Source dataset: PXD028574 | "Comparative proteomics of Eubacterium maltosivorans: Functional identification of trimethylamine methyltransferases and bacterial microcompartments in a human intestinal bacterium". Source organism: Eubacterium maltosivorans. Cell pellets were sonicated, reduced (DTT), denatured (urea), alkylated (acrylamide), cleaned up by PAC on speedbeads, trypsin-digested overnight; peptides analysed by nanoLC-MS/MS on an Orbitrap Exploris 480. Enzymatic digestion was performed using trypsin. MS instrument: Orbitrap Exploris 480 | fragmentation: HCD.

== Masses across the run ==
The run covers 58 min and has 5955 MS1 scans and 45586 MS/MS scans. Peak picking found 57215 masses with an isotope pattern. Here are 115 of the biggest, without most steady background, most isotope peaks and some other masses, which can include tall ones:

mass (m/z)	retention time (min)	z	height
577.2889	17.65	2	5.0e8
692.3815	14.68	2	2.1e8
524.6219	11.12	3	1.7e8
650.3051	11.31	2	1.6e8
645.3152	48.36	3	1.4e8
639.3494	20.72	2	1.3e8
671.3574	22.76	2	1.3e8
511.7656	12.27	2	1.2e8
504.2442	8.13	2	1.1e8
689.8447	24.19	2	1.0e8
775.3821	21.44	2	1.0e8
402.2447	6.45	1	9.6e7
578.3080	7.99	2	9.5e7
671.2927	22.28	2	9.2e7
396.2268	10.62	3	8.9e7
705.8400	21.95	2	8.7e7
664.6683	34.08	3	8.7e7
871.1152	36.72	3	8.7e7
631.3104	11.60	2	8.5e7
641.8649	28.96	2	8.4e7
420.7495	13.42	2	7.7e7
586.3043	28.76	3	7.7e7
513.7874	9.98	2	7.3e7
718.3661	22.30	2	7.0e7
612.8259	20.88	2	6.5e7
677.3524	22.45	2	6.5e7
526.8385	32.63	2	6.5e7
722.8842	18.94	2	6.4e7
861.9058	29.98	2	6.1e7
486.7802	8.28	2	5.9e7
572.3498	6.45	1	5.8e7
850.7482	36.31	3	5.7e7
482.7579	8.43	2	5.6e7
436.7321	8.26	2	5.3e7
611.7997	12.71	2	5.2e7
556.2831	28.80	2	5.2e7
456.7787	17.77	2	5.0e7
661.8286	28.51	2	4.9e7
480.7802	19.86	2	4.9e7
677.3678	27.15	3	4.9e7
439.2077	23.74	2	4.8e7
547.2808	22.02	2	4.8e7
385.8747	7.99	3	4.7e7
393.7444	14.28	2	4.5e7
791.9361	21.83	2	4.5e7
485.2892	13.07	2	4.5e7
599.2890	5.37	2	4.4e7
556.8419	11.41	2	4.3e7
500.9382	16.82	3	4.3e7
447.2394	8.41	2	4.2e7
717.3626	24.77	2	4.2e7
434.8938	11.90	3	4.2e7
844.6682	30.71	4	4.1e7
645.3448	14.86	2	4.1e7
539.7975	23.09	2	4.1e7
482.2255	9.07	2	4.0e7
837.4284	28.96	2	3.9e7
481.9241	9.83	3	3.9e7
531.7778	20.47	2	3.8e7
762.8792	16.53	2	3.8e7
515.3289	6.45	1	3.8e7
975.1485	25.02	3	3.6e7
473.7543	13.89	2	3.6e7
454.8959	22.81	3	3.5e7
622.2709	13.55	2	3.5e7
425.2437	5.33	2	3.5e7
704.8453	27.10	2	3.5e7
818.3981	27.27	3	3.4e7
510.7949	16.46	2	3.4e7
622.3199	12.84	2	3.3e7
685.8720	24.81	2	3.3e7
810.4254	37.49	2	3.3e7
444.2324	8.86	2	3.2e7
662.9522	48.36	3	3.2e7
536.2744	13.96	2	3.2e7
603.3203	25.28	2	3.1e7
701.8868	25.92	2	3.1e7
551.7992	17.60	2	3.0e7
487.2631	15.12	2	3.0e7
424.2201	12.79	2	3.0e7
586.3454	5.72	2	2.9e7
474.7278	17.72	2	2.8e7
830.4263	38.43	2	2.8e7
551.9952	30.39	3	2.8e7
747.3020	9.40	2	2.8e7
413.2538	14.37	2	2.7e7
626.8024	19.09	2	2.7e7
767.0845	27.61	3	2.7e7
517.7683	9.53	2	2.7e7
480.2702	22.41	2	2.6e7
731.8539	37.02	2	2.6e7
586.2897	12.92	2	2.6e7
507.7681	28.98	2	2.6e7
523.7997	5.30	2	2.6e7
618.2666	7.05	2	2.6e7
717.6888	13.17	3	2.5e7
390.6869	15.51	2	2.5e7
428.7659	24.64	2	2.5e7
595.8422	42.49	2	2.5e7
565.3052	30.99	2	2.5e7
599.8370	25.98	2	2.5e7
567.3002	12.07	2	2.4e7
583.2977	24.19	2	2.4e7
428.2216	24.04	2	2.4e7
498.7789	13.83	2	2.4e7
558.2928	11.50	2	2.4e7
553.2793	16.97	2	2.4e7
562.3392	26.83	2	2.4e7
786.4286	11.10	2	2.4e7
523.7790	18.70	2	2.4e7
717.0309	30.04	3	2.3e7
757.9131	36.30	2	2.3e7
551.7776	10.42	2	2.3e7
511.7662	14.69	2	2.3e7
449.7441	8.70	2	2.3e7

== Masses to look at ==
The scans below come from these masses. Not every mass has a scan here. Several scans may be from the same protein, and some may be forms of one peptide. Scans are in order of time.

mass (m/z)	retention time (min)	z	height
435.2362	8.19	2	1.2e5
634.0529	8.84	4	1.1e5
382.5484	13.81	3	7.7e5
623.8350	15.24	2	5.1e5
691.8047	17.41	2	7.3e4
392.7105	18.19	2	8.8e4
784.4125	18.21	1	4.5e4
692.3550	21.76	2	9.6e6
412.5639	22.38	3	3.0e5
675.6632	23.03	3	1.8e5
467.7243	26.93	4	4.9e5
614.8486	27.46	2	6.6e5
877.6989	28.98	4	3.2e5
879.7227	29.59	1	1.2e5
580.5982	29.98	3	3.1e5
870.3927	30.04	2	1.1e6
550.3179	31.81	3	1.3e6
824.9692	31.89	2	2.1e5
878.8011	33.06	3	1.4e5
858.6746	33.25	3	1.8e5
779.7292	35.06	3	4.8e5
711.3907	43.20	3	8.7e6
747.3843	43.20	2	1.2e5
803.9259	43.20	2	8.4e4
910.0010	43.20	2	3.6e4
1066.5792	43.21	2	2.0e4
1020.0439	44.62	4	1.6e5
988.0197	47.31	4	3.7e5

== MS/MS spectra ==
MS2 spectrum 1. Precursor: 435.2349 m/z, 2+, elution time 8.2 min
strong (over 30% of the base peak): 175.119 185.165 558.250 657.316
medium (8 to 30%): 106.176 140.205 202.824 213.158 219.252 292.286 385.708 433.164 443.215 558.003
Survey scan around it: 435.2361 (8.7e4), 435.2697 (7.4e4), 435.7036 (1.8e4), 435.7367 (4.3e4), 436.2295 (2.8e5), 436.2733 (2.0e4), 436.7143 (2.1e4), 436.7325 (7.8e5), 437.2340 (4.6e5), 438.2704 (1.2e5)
Best candidate: VLVDHMR 99%
Identified fragments: 175.12 [y(1)] | 443.22 [y(3)] | 558.25 [y(4)] | 657.32 [y(5)] | 385.71 [y(6)^2] | 213.16 [b(2)] | 185.17 [a(2)]

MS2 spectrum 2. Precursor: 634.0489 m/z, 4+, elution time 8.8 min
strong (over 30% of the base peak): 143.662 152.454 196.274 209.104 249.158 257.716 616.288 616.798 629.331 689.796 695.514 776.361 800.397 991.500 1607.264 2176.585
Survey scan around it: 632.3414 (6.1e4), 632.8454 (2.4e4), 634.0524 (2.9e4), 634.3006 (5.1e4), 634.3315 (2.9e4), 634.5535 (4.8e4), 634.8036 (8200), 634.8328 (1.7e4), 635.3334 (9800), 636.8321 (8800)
Best candidate: AHTEESIHESGAEVQKGNPVEER 60%
Identified fragments: 629.33 [y(5)] | 800.40 [y(7)] | 209.10 [b(2)] | 689.80 [b(13)^2]

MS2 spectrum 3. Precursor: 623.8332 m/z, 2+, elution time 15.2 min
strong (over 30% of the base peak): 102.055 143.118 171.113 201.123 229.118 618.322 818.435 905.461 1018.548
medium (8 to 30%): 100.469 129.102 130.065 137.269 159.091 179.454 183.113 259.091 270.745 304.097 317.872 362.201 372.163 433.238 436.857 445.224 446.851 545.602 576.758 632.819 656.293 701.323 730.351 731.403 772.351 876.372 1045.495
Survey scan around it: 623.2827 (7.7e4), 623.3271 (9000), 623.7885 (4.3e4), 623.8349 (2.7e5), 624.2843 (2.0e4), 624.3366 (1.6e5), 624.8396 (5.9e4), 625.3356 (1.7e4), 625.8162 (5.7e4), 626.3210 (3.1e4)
Best candidate: EVLSSLNAASQK 99%
Identified fragments: 362.20 [y(3)] | 433.24 [y(4)] | 618.32 [y(6)] | 731.40 [y(7)] | 818.44 [y(8)] | 905.46 [y(9)] | 1018.55 [y(10)] | 229.12 [b(2)] | 129.10 [y(1)-H2O] | 102.06 [a(1)] | 201.12 [a(2)]

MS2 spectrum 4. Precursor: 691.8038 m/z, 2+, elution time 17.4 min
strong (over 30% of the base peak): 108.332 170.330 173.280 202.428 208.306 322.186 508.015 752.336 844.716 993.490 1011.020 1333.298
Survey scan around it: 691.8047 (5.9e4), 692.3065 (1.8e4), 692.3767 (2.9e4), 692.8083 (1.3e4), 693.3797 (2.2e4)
Best candidate: EMELQNNSDFR 90%
Identified fragments: 322.19 [y(2)] | 752.34 [y(6)] | 993.49 [y(8)]

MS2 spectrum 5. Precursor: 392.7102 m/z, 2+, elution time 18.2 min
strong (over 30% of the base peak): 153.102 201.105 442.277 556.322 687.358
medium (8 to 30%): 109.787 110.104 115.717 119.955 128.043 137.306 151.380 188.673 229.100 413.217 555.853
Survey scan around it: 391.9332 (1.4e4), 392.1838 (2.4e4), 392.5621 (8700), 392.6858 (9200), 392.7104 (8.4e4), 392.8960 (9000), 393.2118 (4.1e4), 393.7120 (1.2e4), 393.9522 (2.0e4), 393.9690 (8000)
Best candidate: PMNPVAR 95%
Identified fragments: 442.28 [y(4)] | 556.32 [y(5)] | 687.36 [y(6)] | 229.10 [b(2)] | 201.11 [a(2)]

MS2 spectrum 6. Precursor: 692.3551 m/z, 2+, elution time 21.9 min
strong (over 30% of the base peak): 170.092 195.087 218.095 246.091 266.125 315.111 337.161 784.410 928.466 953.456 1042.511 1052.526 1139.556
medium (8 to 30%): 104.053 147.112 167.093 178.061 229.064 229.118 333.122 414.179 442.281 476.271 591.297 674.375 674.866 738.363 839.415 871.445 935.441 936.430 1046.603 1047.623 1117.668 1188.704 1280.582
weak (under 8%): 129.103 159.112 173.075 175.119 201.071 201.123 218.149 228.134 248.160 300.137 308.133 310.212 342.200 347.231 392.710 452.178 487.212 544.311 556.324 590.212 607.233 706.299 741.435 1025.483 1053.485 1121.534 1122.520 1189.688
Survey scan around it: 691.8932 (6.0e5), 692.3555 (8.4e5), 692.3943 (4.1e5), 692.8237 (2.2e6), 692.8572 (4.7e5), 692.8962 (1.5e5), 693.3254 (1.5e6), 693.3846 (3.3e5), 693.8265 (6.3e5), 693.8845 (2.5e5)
Best candidate: LDINGSPMNPVAR 99%
Identified fragments: 175.12 [y(1)] | 442.28 [y(4)] | 556.32 [y(5)] | 784.41 [y(7)] | 392.71 [y(7)^2] | 871.45 [y(8)] | 928.47 [y(9)] | 1042.51 [y(10)] | 229.12 [b(2)] | 342.20 [b(3)] | 1025.48 [y(10)-NH3] | 1121.53 [b(11)-NH3] | 201.12 [a(2)] | 104.05 [imm. M]
Further peaks fit a co-eluting peptide: NMSVNTFDEVTK (2+, m/z 692.82): 147.11 [y(1)] | 246.09 [b(2)] | 248.16 [y(2)] | 333.12 [b(3)] | 347.23 [y(3)] | 476.27 [y(4)] | 591.30 [y(5)] | 738.36 [y(6)] | 839.42 [y(7)] | 953.46 [y(8)] | 1052.53 [y(9)] | 1139.56 [y(10)]

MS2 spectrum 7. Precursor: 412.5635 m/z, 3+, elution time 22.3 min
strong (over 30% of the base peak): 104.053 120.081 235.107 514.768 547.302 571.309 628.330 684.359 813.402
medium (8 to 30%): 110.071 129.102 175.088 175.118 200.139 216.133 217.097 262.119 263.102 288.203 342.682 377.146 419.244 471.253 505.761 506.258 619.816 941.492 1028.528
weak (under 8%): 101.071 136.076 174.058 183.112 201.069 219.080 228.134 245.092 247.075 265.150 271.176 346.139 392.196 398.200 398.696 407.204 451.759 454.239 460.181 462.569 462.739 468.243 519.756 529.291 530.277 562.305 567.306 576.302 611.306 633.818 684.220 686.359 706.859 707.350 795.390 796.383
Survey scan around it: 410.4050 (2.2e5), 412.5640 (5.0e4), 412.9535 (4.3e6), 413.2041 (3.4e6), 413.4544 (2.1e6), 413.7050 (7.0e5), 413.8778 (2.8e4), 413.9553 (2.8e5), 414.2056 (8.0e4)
Best candidate: none found
Several fragments fit a peptide of similar m/z: MDFNLSKEHQMLR (4+, m/z 412.95): 175.12 [y(1)] | 247.08 [b(2)] | 288.20 [y(2)] | 419.24 [y(3)] | 547.30 [y(4)] | 684.36 [y(5)] | 813.40 [y(6)] | 1028.53 [y(8)]

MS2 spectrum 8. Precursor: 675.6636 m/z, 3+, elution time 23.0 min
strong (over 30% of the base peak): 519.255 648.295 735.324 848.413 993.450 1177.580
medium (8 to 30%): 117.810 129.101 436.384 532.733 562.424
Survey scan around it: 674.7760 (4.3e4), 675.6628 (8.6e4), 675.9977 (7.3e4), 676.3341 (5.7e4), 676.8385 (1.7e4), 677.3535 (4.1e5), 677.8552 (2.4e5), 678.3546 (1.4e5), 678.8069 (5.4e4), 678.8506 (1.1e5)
Best candidate: KYEGLDGTELAISESQER 90%
Identified fragments: 519.26 [y(4)] | 648.30 [y(5)] | 735.32 [y(6)] | 848.41 [y(7)] | 993.45 [b(9)] | 1177.58 [b(11)]

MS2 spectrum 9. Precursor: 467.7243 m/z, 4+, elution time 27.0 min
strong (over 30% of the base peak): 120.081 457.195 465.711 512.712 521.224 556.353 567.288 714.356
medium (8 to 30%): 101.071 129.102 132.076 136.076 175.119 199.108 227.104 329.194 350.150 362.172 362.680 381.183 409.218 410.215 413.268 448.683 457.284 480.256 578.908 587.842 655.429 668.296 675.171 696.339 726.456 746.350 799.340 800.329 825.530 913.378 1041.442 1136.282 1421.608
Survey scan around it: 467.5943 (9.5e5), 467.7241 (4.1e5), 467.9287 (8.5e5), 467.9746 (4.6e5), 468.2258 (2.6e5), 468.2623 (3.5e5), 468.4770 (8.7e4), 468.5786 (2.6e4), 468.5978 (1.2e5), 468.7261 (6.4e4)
Best candidate: KDHADTMNQLFSAYAR 99%
Identified fragments: 175.12 [y(1)] | 409.22 [y(3)] | 480.26 [y(4)] | 567.29 [y(5)] | 714.36 [y(6)] | 668.30 [b(6)] | 799.34 [b(7)] | 913.38 [b(8)] | 457.20 [b(8)^2] | 1041.44 [b(9)] | 521.22 [b(9)^2] | 696.34 [y(6)-H2O] | 227.10 [b(2)-NH3] | 448.68 [b(8)-NH3^2] | 512.71 [b(9)-NH3^2] | 101.07 [imm. Q] | 120.08 [imm. F] | 136.08 [imm. Y]

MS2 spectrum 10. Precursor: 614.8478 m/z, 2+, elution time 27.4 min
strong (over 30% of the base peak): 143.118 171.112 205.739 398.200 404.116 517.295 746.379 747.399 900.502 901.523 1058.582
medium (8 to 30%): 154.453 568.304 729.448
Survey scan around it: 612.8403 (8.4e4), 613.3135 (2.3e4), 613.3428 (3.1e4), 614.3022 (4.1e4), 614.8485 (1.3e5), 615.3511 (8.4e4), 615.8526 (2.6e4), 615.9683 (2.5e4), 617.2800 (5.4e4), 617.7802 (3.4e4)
Best candidate: AVSANGLVDALAK 90%
Identified fragments: 517.30 [y(5)] | 729.45 [y(7)] | 900.50 [y(9)] | 1058.58 [y(11)] | 171.11 [b(2)] | 143.12 [a(2)]

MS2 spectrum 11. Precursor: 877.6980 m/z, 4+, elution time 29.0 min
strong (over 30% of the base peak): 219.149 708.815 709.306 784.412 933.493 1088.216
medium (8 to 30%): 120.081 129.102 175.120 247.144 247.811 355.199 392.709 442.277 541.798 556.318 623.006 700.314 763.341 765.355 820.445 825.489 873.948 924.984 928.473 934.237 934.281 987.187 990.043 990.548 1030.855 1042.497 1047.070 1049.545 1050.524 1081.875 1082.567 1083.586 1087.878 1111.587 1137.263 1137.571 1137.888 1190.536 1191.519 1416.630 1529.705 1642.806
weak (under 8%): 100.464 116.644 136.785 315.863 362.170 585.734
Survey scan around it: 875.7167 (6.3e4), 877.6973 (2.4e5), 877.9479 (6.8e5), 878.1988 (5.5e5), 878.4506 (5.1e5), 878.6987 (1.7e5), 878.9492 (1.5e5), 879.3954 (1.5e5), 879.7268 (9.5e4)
Against scan 6, the neutral mass is about 2124.07 Da heavier. The peaks in common include that scan's y(1), y(4), y(5), y(7), y(7)^2, y(9) and y(10).
Best candidate: VFDGMGRPTDGGPEIIPEKKLDINGSPMNPVAR 90%
Identified fragments: 175.12 [y(1)] | 442.28 [y(4)] | 556.32 [y(5)] | 784.41 [y(7)] | 392.71 [y(7)^2] | 928.47 [y(9)] | 1042.50 [y(10)] | 820.45 [y(15)^2] | 933.49 [y(17)^2] | 990.04 [y(18)^2] | 1049.55 [y(30)^3] | 1087.88 [y(31)^3] | 247.14 [b(2)] | 362.17 [b(3)] | 763.34 [b(7)] | 1190.54 [b(12)] | 1416.63 [b(14)] | 708.82 [b(14)^2] | 1529.71 [b(15)] | 765.36 [b(15)^2] | 1642.81 [b(16)] | 1088.22 [b(31)^3] | 1137.57 [y(11)-H2O] | 924.98 [y(17)-NH3^2] | 700.31 [b(14)-NH3^2] | 219.15 [a(2)] | 355.20 [internal PEK] | 120.08 [imm. F] | 990.55 [y(18)^2 13C]

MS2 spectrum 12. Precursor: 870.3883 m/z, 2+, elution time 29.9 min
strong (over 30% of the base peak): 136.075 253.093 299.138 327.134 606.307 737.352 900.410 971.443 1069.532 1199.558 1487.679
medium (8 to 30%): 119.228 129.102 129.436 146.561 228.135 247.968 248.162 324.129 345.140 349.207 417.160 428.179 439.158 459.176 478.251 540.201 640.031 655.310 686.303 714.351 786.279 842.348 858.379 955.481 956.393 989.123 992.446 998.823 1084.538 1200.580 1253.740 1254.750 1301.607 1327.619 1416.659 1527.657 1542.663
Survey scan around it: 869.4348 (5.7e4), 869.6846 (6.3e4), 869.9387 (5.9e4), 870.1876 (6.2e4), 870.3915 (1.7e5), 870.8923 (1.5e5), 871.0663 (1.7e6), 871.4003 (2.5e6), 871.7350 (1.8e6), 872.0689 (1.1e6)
Best candidate: DHADTMNQLFSAYAR 90%
Identified fragments: 714.35 [y(6)] | 955.48 [y(8)] | 478.25 [y(8)^2] | 1069.53 [y(9)] | 1200.58 [y(10)] | 1301.61 [y(11)] | 1416.66 [y(12)] | 1487.68 [y(13)] | 253.09 [b(2)] | 324.13 [b(3)] | 439.16 [b(4)] | 540.20 [b(5)] | 136.08 [imm. Y]
Further peaks fit a co-eluting peptide: YYTAEDVNINTQDIAYMQETTK (3+, m/z 871.06): 327.13 [b(2)] | 349.21 [y(3)] | 428.18 [b(3)] | 606.31 [y(5)] | 842.35 [b(7)] | 900.41 [y(7)] | 956.39 [b(8)] | 971.44 [y(8)] | 1199.56 [y(10)] | 1327.62 [y(11)] | 1527.66 [b(13)]

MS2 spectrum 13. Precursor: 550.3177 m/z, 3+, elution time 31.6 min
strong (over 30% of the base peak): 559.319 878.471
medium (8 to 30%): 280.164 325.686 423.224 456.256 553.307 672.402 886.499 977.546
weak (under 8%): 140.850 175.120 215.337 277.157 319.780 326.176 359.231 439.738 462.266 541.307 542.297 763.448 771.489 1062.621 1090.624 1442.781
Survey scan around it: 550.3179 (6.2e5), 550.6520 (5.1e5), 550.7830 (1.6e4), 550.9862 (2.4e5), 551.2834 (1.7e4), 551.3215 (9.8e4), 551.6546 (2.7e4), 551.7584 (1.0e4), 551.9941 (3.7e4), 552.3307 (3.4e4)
Best candidate: RGIEPPIDVLPSLSR 99%
Identified fragments: 175.12 [y(1)] | 462.27 [y(4)] | 559.32 [y(5)] | 280.16 [y(5)^2] | 672.40 [y(6)] | 886.50 [y(8)] | 456.26 [b(4)] | 553.31 [b(5)] | 277.16 [b(5)^2] | 325.69 [b(6)^2] | 763.45 [b(7)] | 878.47 [b(8)] | 439.74 [b(8)^2] | 977.55 [b(9)] | 1090.62 [b(10)] | 541.31 [y(5)-H2O] | 542.30 [y(5)-NH3] | 423.22 [internal PPID]

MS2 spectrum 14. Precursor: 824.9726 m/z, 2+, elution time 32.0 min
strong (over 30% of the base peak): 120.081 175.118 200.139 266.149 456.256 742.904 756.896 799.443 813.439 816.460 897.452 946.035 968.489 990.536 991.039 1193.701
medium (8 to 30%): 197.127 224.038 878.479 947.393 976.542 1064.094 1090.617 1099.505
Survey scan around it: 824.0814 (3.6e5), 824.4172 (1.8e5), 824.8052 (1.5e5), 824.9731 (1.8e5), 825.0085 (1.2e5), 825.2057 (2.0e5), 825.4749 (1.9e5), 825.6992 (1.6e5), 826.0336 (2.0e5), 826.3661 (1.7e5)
The same neutral mass as scan 13, in a different charge state and at about the same time. Shared peaks include that scan's b(4), b(8), b(10) and y(1).
Best candidate: RGIEPPIDVLPSLSR 90%
Identified fragments: 175.12 [y(1)] | 1193.70 [y(11)] | 456.26 [b(4)] | 878.48 [b(8)] | 1090.62 [b(10)] | 816.46 [precursor-NH3^2]

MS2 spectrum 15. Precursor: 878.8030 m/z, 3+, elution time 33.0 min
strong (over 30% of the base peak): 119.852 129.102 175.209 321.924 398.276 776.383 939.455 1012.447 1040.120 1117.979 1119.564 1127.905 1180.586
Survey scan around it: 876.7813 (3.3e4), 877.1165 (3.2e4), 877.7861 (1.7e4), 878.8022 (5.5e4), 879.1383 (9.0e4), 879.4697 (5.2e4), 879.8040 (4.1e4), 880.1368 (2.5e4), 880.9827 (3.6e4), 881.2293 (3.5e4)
Best candidate: LGKVLEVNGDKAMVQLYESSQGLR 60%
Identified fragments: 776.38 [y(7)] | 939.46 [y(8)] | 1180.59 [y(10)] | 398.28 [b(4)]

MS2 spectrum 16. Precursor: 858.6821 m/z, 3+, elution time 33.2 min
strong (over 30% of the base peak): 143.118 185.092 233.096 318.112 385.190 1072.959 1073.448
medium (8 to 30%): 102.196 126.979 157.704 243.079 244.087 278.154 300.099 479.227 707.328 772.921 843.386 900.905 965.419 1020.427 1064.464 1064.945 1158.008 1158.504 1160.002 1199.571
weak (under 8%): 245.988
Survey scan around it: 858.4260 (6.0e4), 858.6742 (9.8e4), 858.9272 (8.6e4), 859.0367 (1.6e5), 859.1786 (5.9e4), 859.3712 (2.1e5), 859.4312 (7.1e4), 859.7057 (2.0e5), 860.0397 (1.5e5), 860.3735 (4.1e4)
Best candidate: unknown

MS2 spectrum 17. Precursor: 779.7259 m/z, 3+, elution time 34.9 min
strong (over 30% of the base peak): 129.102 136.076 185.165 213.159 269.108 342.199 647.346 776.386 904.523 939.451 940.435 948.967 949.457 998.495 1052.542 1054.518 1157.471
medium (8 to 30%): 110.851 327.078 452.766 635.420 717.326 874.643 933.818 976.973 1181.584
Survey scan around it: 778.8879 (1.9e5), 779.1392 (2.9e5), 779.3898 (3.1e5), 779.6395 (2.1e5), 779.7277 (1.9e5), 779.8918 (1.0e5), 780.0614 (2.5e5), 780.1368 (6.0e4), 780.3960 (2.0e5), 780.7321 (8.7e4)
Best candidate: VLEVN[Deamidated]GDKAMVQLYESSQGLR 45%; alternatively VLEVNGDKAMVQ[Deamidated]LYESSQGLR 40%
Identified fragments, taking the likeliest candidate: 647.35 [y(6)] | 776.39 [y(7)] | 939.45 [y(8)] | 1052.54 [y(9)] | 948.97 [y(17)^2] | 998.50 [y(18)^2] | 213.16 [b(2)] | 342.20 [b(3)] | 940.44 [y(17)-NH3^2] | 1054.52 [y(19)-NH3^2] | 185.17 [a(2)] | 136.08 [imm. Y]

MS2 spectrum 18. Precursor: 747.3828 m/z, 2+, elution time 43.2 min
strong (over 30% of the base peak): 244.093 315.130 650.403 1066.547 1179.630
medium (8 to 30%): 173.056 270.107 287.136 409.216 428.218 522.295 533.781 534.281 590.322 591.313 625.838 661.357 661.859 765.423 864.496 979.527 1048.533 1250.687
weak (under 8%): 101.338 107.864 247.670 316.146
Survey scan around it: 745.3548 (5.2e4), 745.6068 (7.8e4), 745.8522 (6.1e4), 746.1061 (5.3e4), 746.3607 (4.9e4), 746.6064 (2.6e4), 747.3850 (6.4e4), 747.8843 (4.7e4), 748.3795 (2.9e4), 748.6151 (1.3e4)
Best candidate: GDAALSDVDKIYAR 99%
Identified fragments: 409.22 [y(3)] | 522.30 [y(4)] | 650.40 [y(5)] | 765.42 [y(6)] | 864.50 [y(7)] | 979.53 [y(8)] | 1066.55 [y(9)] | 533.78 [y(9)^2] | 1179.63 [y(10)] | 590.32 [y(10)^2] | 1250.69 [y(11)] | 625.84 [y(11)^2] | 661.36 [y(12)^2] | 173.06 [b(2)] | 244.09 [b(3)] | 315.13 [b(4)] | 428.22 [b(5)] | 1048.53 [y(9)-H2O] | 534.28 [b(11)-H2O^2] | 287.14 [a(4)]

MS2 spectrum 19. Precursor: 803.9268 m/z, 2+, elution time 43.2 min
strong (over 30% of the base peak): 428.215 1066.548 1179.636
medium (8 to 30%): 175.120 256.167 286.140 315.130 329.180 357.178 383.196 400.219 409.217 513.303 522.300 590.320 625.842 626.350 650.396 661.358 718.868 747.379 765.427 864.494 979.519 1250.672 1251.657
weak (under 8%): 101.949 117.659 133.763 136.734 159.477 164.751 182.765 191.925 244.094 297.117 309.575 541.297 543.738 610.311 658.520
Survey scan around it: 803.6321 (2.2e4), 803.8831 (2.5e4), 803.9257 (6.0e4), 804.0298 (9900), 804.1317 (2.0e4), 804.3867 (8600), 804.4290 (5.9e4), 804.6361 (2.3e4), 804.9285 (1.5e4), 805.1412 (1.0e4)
Against scan 18, this peptide measures about 113.09 Da heavier. The two peak together, so the shorter may have broken off the longer in the ion source. The peaks in common include scan 18's y(7), y(8), y(9), y(10), y(10)^2, y(11), y(11)^2 and y(12)^2. Moved by the same mass: that scan's b(2) to 286.14 (b(3) here), b(3) to 357.18 (b(4) here), b(4) to 428.22 (b(5) here), b(5) to 541.30 (b(6) here).
Best candidate: LGDAALSDVDKIYAR 99%
Identified fragments: 175.12 [y(1)] | 409.22 [y(3)] | 522.30 [y(4)] | 650.40 [y(5)] | 765.43 [y(6)] | 864.49 [y(7)] | 979.52 [y(8)] | 1066.55 [y(9)] | 1179.64 [y(10)] | 590.32 [y(10)^2] | 1250.67 [y(11)] | 625.84 [y(11)^2] | 661.36 [y(12)^2] | 718.87 [y(13)^2] | 747.38 [y(14)^2] | 286.14 [b(3)] | 357.18 [b(4)] | 428.22 [b(5)] | 541.30 [b(6)] | 610.31 [b(7)-H2O] | 329.18 [a(4)] | 400.22 [a(5)] | 513.30 [a(6)] | 244.09 [internal GDA] | 256.17 [internal AAL] | 315.13 [internal GDAA]

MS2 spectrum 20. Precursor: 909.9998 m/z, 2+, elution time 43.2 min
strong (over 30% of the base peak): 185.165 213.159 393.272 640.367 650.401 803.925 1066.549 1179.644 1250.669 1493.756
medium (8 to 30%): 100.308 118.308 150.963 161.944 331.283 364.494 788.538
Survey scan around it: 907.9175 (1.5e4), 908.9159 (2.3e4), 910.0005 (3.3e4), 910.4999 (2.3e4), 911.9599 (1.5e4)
Against scan 19, the neutral mass is about 212.15 Da heavier. The two peak together, so the shorter may have broken off the longer in the ion source. Shared peaks include that scan's y(5), y(9), y(10) and y(11). Moved by the same mass: scan 19's b(5) to 640.37 (b(7) here).
Best candidate: VILGDAALSDVDKIYAR 90%
Identified fragments: 650.40 [y(5)] | 1066.55 [y(9)] | 1179.64 [y(10)] | 1250.67 [y(11)] | 1493.76 [y(14)] | 803.93 [y(15)^2] | 213.16 [b(2)] | 640.37 [b(7)] | 185.17 [a(2)]

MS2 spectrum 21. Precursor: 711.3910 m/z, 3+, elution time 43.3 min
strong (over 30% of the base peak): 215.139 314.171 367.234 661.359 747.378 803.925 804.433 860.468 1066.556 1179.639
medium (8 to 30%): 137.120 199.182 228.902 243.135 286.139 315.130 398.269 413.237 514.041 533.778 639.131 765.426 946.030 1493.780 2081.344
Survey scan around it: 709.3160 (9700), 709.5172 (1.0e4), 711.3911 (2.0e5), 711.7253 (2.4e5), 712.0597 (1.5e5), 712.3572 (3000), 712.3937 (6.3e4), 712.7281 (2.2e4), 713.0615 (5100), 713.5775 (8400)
Relative to scan 20, the neutral mass is about 313.17 Da heavier. The two peak together, so the shorter may have broken off the longer in the ion source. The peaks in common include scan 20's y(9), y(10), y(14) and y(15)^2.
Best candidate: ELAVILGDAALSDVDKIYAR 90%
Identified fragments: 765.43 [y(6)] | 1066.56 [y(9)] | 533.78 [y(9)^2] | 1179.64 [y(10)] | 661.36 [y(12)^2] | 1493.78 [y(14)] | 747.38 [y(14)^2] | 803.93 [y(15)^2] | 860.47 [y(16)^2] | 243.14 [b(2)] | 314.17 [b(3)] | 413.24 [b(4)] | 215.14 [a(2)] | 286.14 [internal LGD] | 315.13 [internal GDAA] | 804.43 [y(15)^2 13C]

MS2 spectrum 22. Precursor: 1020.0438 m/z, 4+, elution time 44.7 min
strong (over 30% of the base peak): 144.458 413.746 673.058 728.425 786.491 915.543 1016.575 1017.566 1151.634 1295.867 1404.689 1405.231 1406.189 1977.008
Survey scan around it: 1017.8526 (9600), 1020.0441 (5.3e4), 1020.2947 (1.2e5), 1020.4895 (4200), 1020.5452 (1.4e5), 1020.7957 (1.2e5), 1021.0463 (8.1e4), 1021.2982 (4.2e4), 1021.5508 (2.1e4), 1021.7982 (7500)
Best candidate: KGSITQIPILSMPEDDKTHPIPDLTGYITEGQIILSR 60%
Identified fragments: 786.49 [y(7)] | 915.54 [y(8)] | 1016.58 [y(9)] | 728.43 [b(7)]

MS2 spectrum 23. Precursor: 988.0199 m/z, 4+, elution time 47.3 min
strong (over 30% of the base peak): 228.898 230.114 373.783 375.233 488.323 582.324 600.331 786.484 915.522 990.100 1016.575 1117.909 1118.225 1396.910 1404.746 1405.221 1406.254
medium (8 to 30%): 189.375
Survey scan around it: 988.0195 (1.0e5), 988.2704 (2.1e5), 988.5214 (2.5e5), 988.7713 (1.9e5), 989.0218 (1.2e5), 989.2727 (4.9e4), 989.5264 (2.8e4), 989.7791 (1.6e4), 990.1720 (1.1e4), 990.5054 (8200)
Best candidate: GSITQIPILSMPEDDKTHPIPDLTGYITEGQIILSR 60%
Identified fragments: 375.23 [y(3)] | 488.32 [y(4)] | 786.48 [y(7)] | 915.52 [y(8)] | 1016.58 [y(9)] | 1404.75 [y(25)^2] | 600.33 [b(6)] | 582.32 [b(6)-H2O] | 230.11 [internal TQ]

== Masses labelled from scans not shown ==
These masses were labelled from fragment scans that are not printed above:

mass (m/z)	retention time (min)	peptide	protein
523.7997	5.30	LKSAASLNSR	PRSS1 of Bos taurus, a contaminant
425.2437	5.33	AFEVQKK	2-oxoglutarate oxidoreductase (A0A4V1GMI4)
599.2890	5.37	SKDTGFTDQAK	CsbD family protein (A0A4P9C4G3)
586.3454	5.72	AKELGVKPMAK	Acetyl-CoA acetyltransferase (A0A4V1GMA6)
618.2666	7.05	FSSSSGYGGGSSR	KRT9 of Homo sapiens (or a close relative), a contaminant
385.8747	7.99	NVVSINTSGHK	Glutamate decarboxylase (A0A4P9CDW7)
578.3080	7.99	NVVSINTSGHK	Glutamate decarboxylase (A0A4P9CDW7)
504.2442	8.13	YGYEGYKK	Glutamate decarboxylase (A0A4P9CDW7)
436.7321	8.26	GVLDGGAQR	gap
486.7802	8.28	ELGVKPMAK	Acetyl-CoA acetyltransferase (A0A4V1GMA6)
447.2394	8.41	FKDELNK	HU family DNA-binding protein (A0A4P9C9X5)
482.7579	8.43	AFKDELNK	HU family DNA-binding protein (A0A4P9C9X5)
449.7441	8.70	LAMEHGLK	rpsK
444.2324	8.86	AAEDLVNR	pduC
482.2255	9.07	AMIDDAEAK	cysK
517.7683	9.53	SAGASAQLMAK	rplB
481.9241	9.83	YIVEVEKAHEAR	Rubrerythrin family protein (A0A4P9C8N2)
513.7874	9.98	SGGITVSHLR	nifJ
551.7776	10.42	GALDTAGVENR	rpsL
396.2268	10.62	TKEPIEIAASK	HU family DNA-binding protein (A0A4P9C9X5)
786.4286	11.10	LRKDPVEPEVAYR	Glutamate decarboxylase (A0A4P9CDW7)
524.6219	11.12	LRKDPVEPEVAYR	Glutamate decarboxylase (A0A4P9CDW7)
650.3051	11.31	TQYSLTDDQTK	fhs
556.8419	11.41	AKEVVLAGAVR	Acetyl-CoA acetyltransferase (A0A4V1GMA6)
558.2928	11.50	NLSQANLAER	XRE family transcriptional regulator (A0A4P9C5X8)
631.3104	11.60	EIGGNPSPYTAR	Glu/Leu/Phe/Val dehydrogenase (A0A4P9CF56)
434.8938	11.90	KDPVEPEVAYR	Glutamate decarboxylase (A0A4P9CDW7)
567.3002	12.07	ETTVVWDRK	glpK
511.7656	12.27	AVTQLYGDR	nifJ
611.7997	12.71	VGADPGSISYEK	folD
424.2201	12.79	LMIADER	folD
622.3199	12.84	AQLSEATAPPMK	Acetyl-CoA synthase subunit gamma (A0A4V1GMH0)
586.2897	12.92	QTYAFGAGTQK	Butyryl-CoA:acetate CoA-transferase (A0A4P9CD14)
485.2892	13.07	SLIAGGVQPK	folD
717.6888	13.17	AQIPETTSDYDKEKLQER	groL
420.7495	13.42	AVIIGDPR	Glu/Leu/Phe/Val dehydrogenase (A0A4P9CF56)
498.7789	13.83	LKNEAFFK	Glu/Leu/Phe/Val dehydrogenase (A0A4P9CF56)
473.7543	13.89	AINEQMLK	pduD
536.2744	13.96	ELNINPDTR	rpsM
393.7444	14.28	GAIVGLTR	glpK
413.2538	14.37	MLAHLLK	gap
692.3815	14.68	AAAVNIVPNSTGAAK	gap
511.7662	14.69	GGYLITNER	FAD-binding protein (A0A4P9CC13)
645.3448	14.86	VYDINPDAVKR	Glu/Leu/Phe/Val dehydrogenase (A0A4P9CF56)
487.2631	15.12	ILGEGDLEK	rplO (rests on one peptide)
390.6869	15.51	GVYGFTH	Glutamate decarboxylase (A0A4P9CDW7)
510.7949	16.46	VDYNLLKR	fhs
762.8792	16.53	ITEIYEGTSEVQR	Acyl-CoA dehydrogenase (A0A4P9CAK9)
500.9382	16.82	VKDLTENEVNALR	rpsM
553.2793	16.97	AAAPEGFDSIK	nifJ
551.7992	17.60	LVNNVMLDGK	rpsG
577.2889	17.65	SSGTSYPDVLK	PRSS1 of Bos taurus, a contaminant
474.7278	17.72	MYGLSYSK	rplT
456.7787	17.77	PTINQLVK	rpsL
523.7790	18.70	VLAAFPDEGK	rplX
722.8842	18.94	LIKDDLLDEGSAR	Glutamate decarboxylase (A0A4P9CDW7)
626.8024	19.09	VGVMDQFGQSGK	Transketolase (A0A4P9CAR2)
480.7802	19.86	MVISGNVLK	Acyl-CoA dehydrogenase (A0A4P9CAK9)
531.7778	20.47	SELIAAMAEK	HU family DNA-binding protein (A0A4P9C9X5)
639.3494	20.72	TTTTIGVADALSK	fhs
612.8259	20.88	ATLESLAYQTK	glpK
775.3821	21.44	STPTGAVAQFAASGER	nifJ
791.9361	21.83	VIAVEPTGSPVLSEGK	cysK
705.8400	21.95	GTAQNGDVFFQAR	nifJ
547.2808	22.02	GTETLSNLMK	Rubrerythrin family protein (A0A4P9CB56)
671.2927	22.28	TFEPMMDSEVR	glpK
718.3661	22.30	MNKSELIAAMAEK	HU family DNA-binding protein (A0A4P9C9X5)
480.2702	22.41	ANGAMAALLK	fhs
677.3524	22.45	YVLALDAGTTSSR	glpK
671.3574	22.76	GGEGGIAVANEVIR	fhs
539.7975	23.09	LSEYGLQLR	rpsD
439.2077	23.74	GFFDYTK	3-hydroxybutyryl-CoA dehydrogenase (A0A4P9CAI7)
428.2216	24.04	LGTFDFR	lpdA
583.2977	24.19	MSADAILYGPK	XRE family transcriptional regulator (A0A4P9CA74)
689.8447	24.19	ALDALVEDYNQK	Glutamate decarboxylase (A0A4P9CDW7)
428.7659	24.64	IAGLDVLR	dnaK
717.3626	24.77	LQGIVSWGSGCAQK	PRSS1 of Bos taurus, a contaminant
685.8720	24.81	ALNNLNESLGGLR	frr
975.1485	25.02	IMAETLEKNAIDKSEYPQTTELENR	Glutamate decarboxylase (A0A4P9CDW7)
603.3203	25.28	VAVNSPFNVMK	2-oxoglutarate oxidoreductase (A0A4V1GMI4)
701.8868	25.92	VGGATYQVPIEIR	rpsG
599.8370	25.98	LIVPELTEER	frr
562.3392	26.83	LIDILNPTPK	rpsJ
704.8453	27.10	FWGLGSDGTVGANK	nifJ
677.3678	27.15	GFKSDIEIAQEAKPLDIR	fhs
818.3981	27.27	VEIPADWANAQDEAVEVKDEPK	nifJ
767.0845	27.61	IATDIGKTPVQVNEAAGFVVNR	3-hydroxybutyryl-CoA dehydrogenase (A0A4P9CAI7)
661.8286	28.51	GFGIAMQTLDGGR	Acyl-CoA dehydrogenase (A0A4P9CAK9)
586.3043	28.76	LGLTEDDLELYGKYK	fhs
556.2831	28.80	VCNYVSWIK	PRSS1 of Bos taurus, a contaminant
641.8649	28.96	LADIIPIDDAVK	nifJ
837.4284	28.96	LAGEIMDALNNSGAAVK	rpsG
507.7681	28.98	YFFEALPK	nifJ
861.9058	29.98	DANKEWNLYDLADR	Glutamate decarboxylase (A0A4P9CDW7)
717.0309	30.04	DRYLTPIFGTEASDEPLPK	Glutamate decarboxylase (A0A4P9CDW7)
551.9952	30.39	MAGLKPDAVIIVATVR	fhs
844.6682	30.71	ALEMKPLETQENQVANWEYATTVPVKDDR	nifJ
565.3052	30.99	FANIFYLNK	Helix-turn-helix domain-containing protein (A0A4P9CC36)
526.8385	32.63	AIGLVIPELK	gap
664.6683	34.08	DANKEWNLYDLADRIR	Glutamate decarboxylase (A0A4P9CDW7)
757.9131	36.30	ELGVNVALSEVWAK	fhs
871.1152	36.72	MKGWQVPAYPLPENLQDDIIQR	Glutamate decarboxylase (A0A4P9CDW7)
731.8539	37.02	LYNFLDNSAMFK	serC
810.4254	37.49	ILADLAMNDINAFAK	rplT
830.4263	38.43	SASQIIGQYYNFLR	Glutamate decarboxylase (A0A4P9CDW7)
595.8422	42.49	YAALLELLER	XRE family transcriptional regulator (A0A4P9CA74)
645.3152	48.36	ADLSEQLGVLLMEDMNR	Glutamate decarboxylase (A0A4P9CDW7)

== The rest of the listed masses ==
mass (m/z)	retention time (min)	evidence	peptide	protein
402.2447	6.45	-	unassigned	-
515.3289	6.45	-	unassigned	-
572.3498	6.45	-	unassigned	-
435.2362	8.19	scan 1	VLVDHMR	UvrD-like helicase C-terminal domain-containing protein (A0A4P9CBG1)
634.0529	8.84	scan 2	AHTEESIHESGAEVQKGNPVEER (uncertain)	Phosphoribosylformylglycinamidine synthase (A0A4P9C7C1), if the peptide is right
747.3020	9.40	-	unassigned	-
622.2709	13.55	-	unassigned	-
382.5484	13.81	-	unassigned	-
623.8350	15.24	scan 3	EVLSSLNAASQK	Phosphoribosylformylglycinamidine synthase (A0A4P9C7C1)
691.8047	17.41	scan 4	EMELQNNSDFR	UvrD-like helicase C-terminal domain-containing protein (A0A4P9CBG1)
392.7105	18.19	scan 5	PMNPVAR	atpB
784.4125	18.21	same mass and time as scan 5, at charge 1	PMNPVAR	atpB
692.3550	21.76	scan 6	LDINGSPMNPVAR	atpB
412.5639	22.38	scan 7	unassigned	-
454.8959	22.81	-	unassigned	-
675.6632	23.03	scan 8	KYEGLDGTELAISESQER	Phosphoribosylformylglycinamidine synthase (A0A4P9C7C1)
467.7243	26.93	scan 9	KDHADTMNQLFSAYAR	atpB
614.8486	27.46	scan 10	AVSANGLVDALAK	Phosphoribosylformylglycinamidine synthase (A0A4P9C7C1)
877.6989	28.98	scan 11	VFDGMGRPTDGGPEIIPEKKLDINGSPMNPVAR	atpB
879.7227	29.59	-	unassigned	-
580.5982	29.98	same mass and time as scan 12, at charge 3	DHADTMNQLFSAYAR	atpB
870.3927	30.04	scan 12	DHADTMNQLFSAYAR	atpB
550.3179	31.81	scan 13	RGIEPPIDVLPSLSR	atpB
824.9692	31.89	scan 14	RGIEPPIDVLPSLSR	atpB
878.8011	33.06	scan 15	LGKVLEVNGDKAMVQLYESSQGLR (uncertain)	atpB, if the peptide is right
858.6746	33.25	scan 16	unassigned	-
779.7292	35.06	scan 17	VLEVN[Deamidated]GDKAMVQLYESSQGLR (site uncertain)	atpB
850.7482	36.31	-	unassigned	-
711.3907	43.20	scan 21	ELAVILGDAALSDVDKIYAR	atpB
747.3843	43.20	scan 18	GDAALSDVDKIYAR	atpB
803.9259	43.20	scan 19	LGDAALSDVDKIYAR	atpB
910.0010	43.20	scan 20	VILGDAALSDVDKIYAR	atpB
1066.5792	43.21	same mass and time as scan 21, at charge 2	ELAVILGDAALSDVDKIYAR	atpB
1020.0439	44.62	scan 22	KGSITQIPILSMPEDDKTHPIPDLTGYITEGQIILSR (uncertain)	atpB, if the peptide is right
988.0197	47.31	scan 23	GSITQIPILSMPEDDKTHPIPDLTGYITEGQIILSR (uncertain)	atpB, if the peptide is right
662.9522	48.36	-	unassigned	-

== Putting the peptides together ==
- Scans 1 and 4: 2 peptides of UvrD-like helicase C-terminal domain-containing protein (CPZ25_017090, A0A4P9CBG1). These scans cover residues 604-614 and 870-876 of its 1119 residues.
- Scans 3, 8 and 10: 3 peptides of Phosphoribosylformylglycinamidine synthase (CPZ25_008265, A0A4P9C7C1). These scans cover residues 534-551, 638-649 and 858-870 of its 1237 residues. Scan 2 may belong here too.
- Scans 5, 6, 9, 11, 12, 13, 14, 17, 18, 19, 20 and 21: 11 peptides of V-type ATP synthase beta chain (atpB, A0A4P9C4Y7). These scans cover residues 44-64, 89-121, 336-350, 363-378 and 384-403 of its 469 residues. Scans 15, 22 and 23 may belong here too.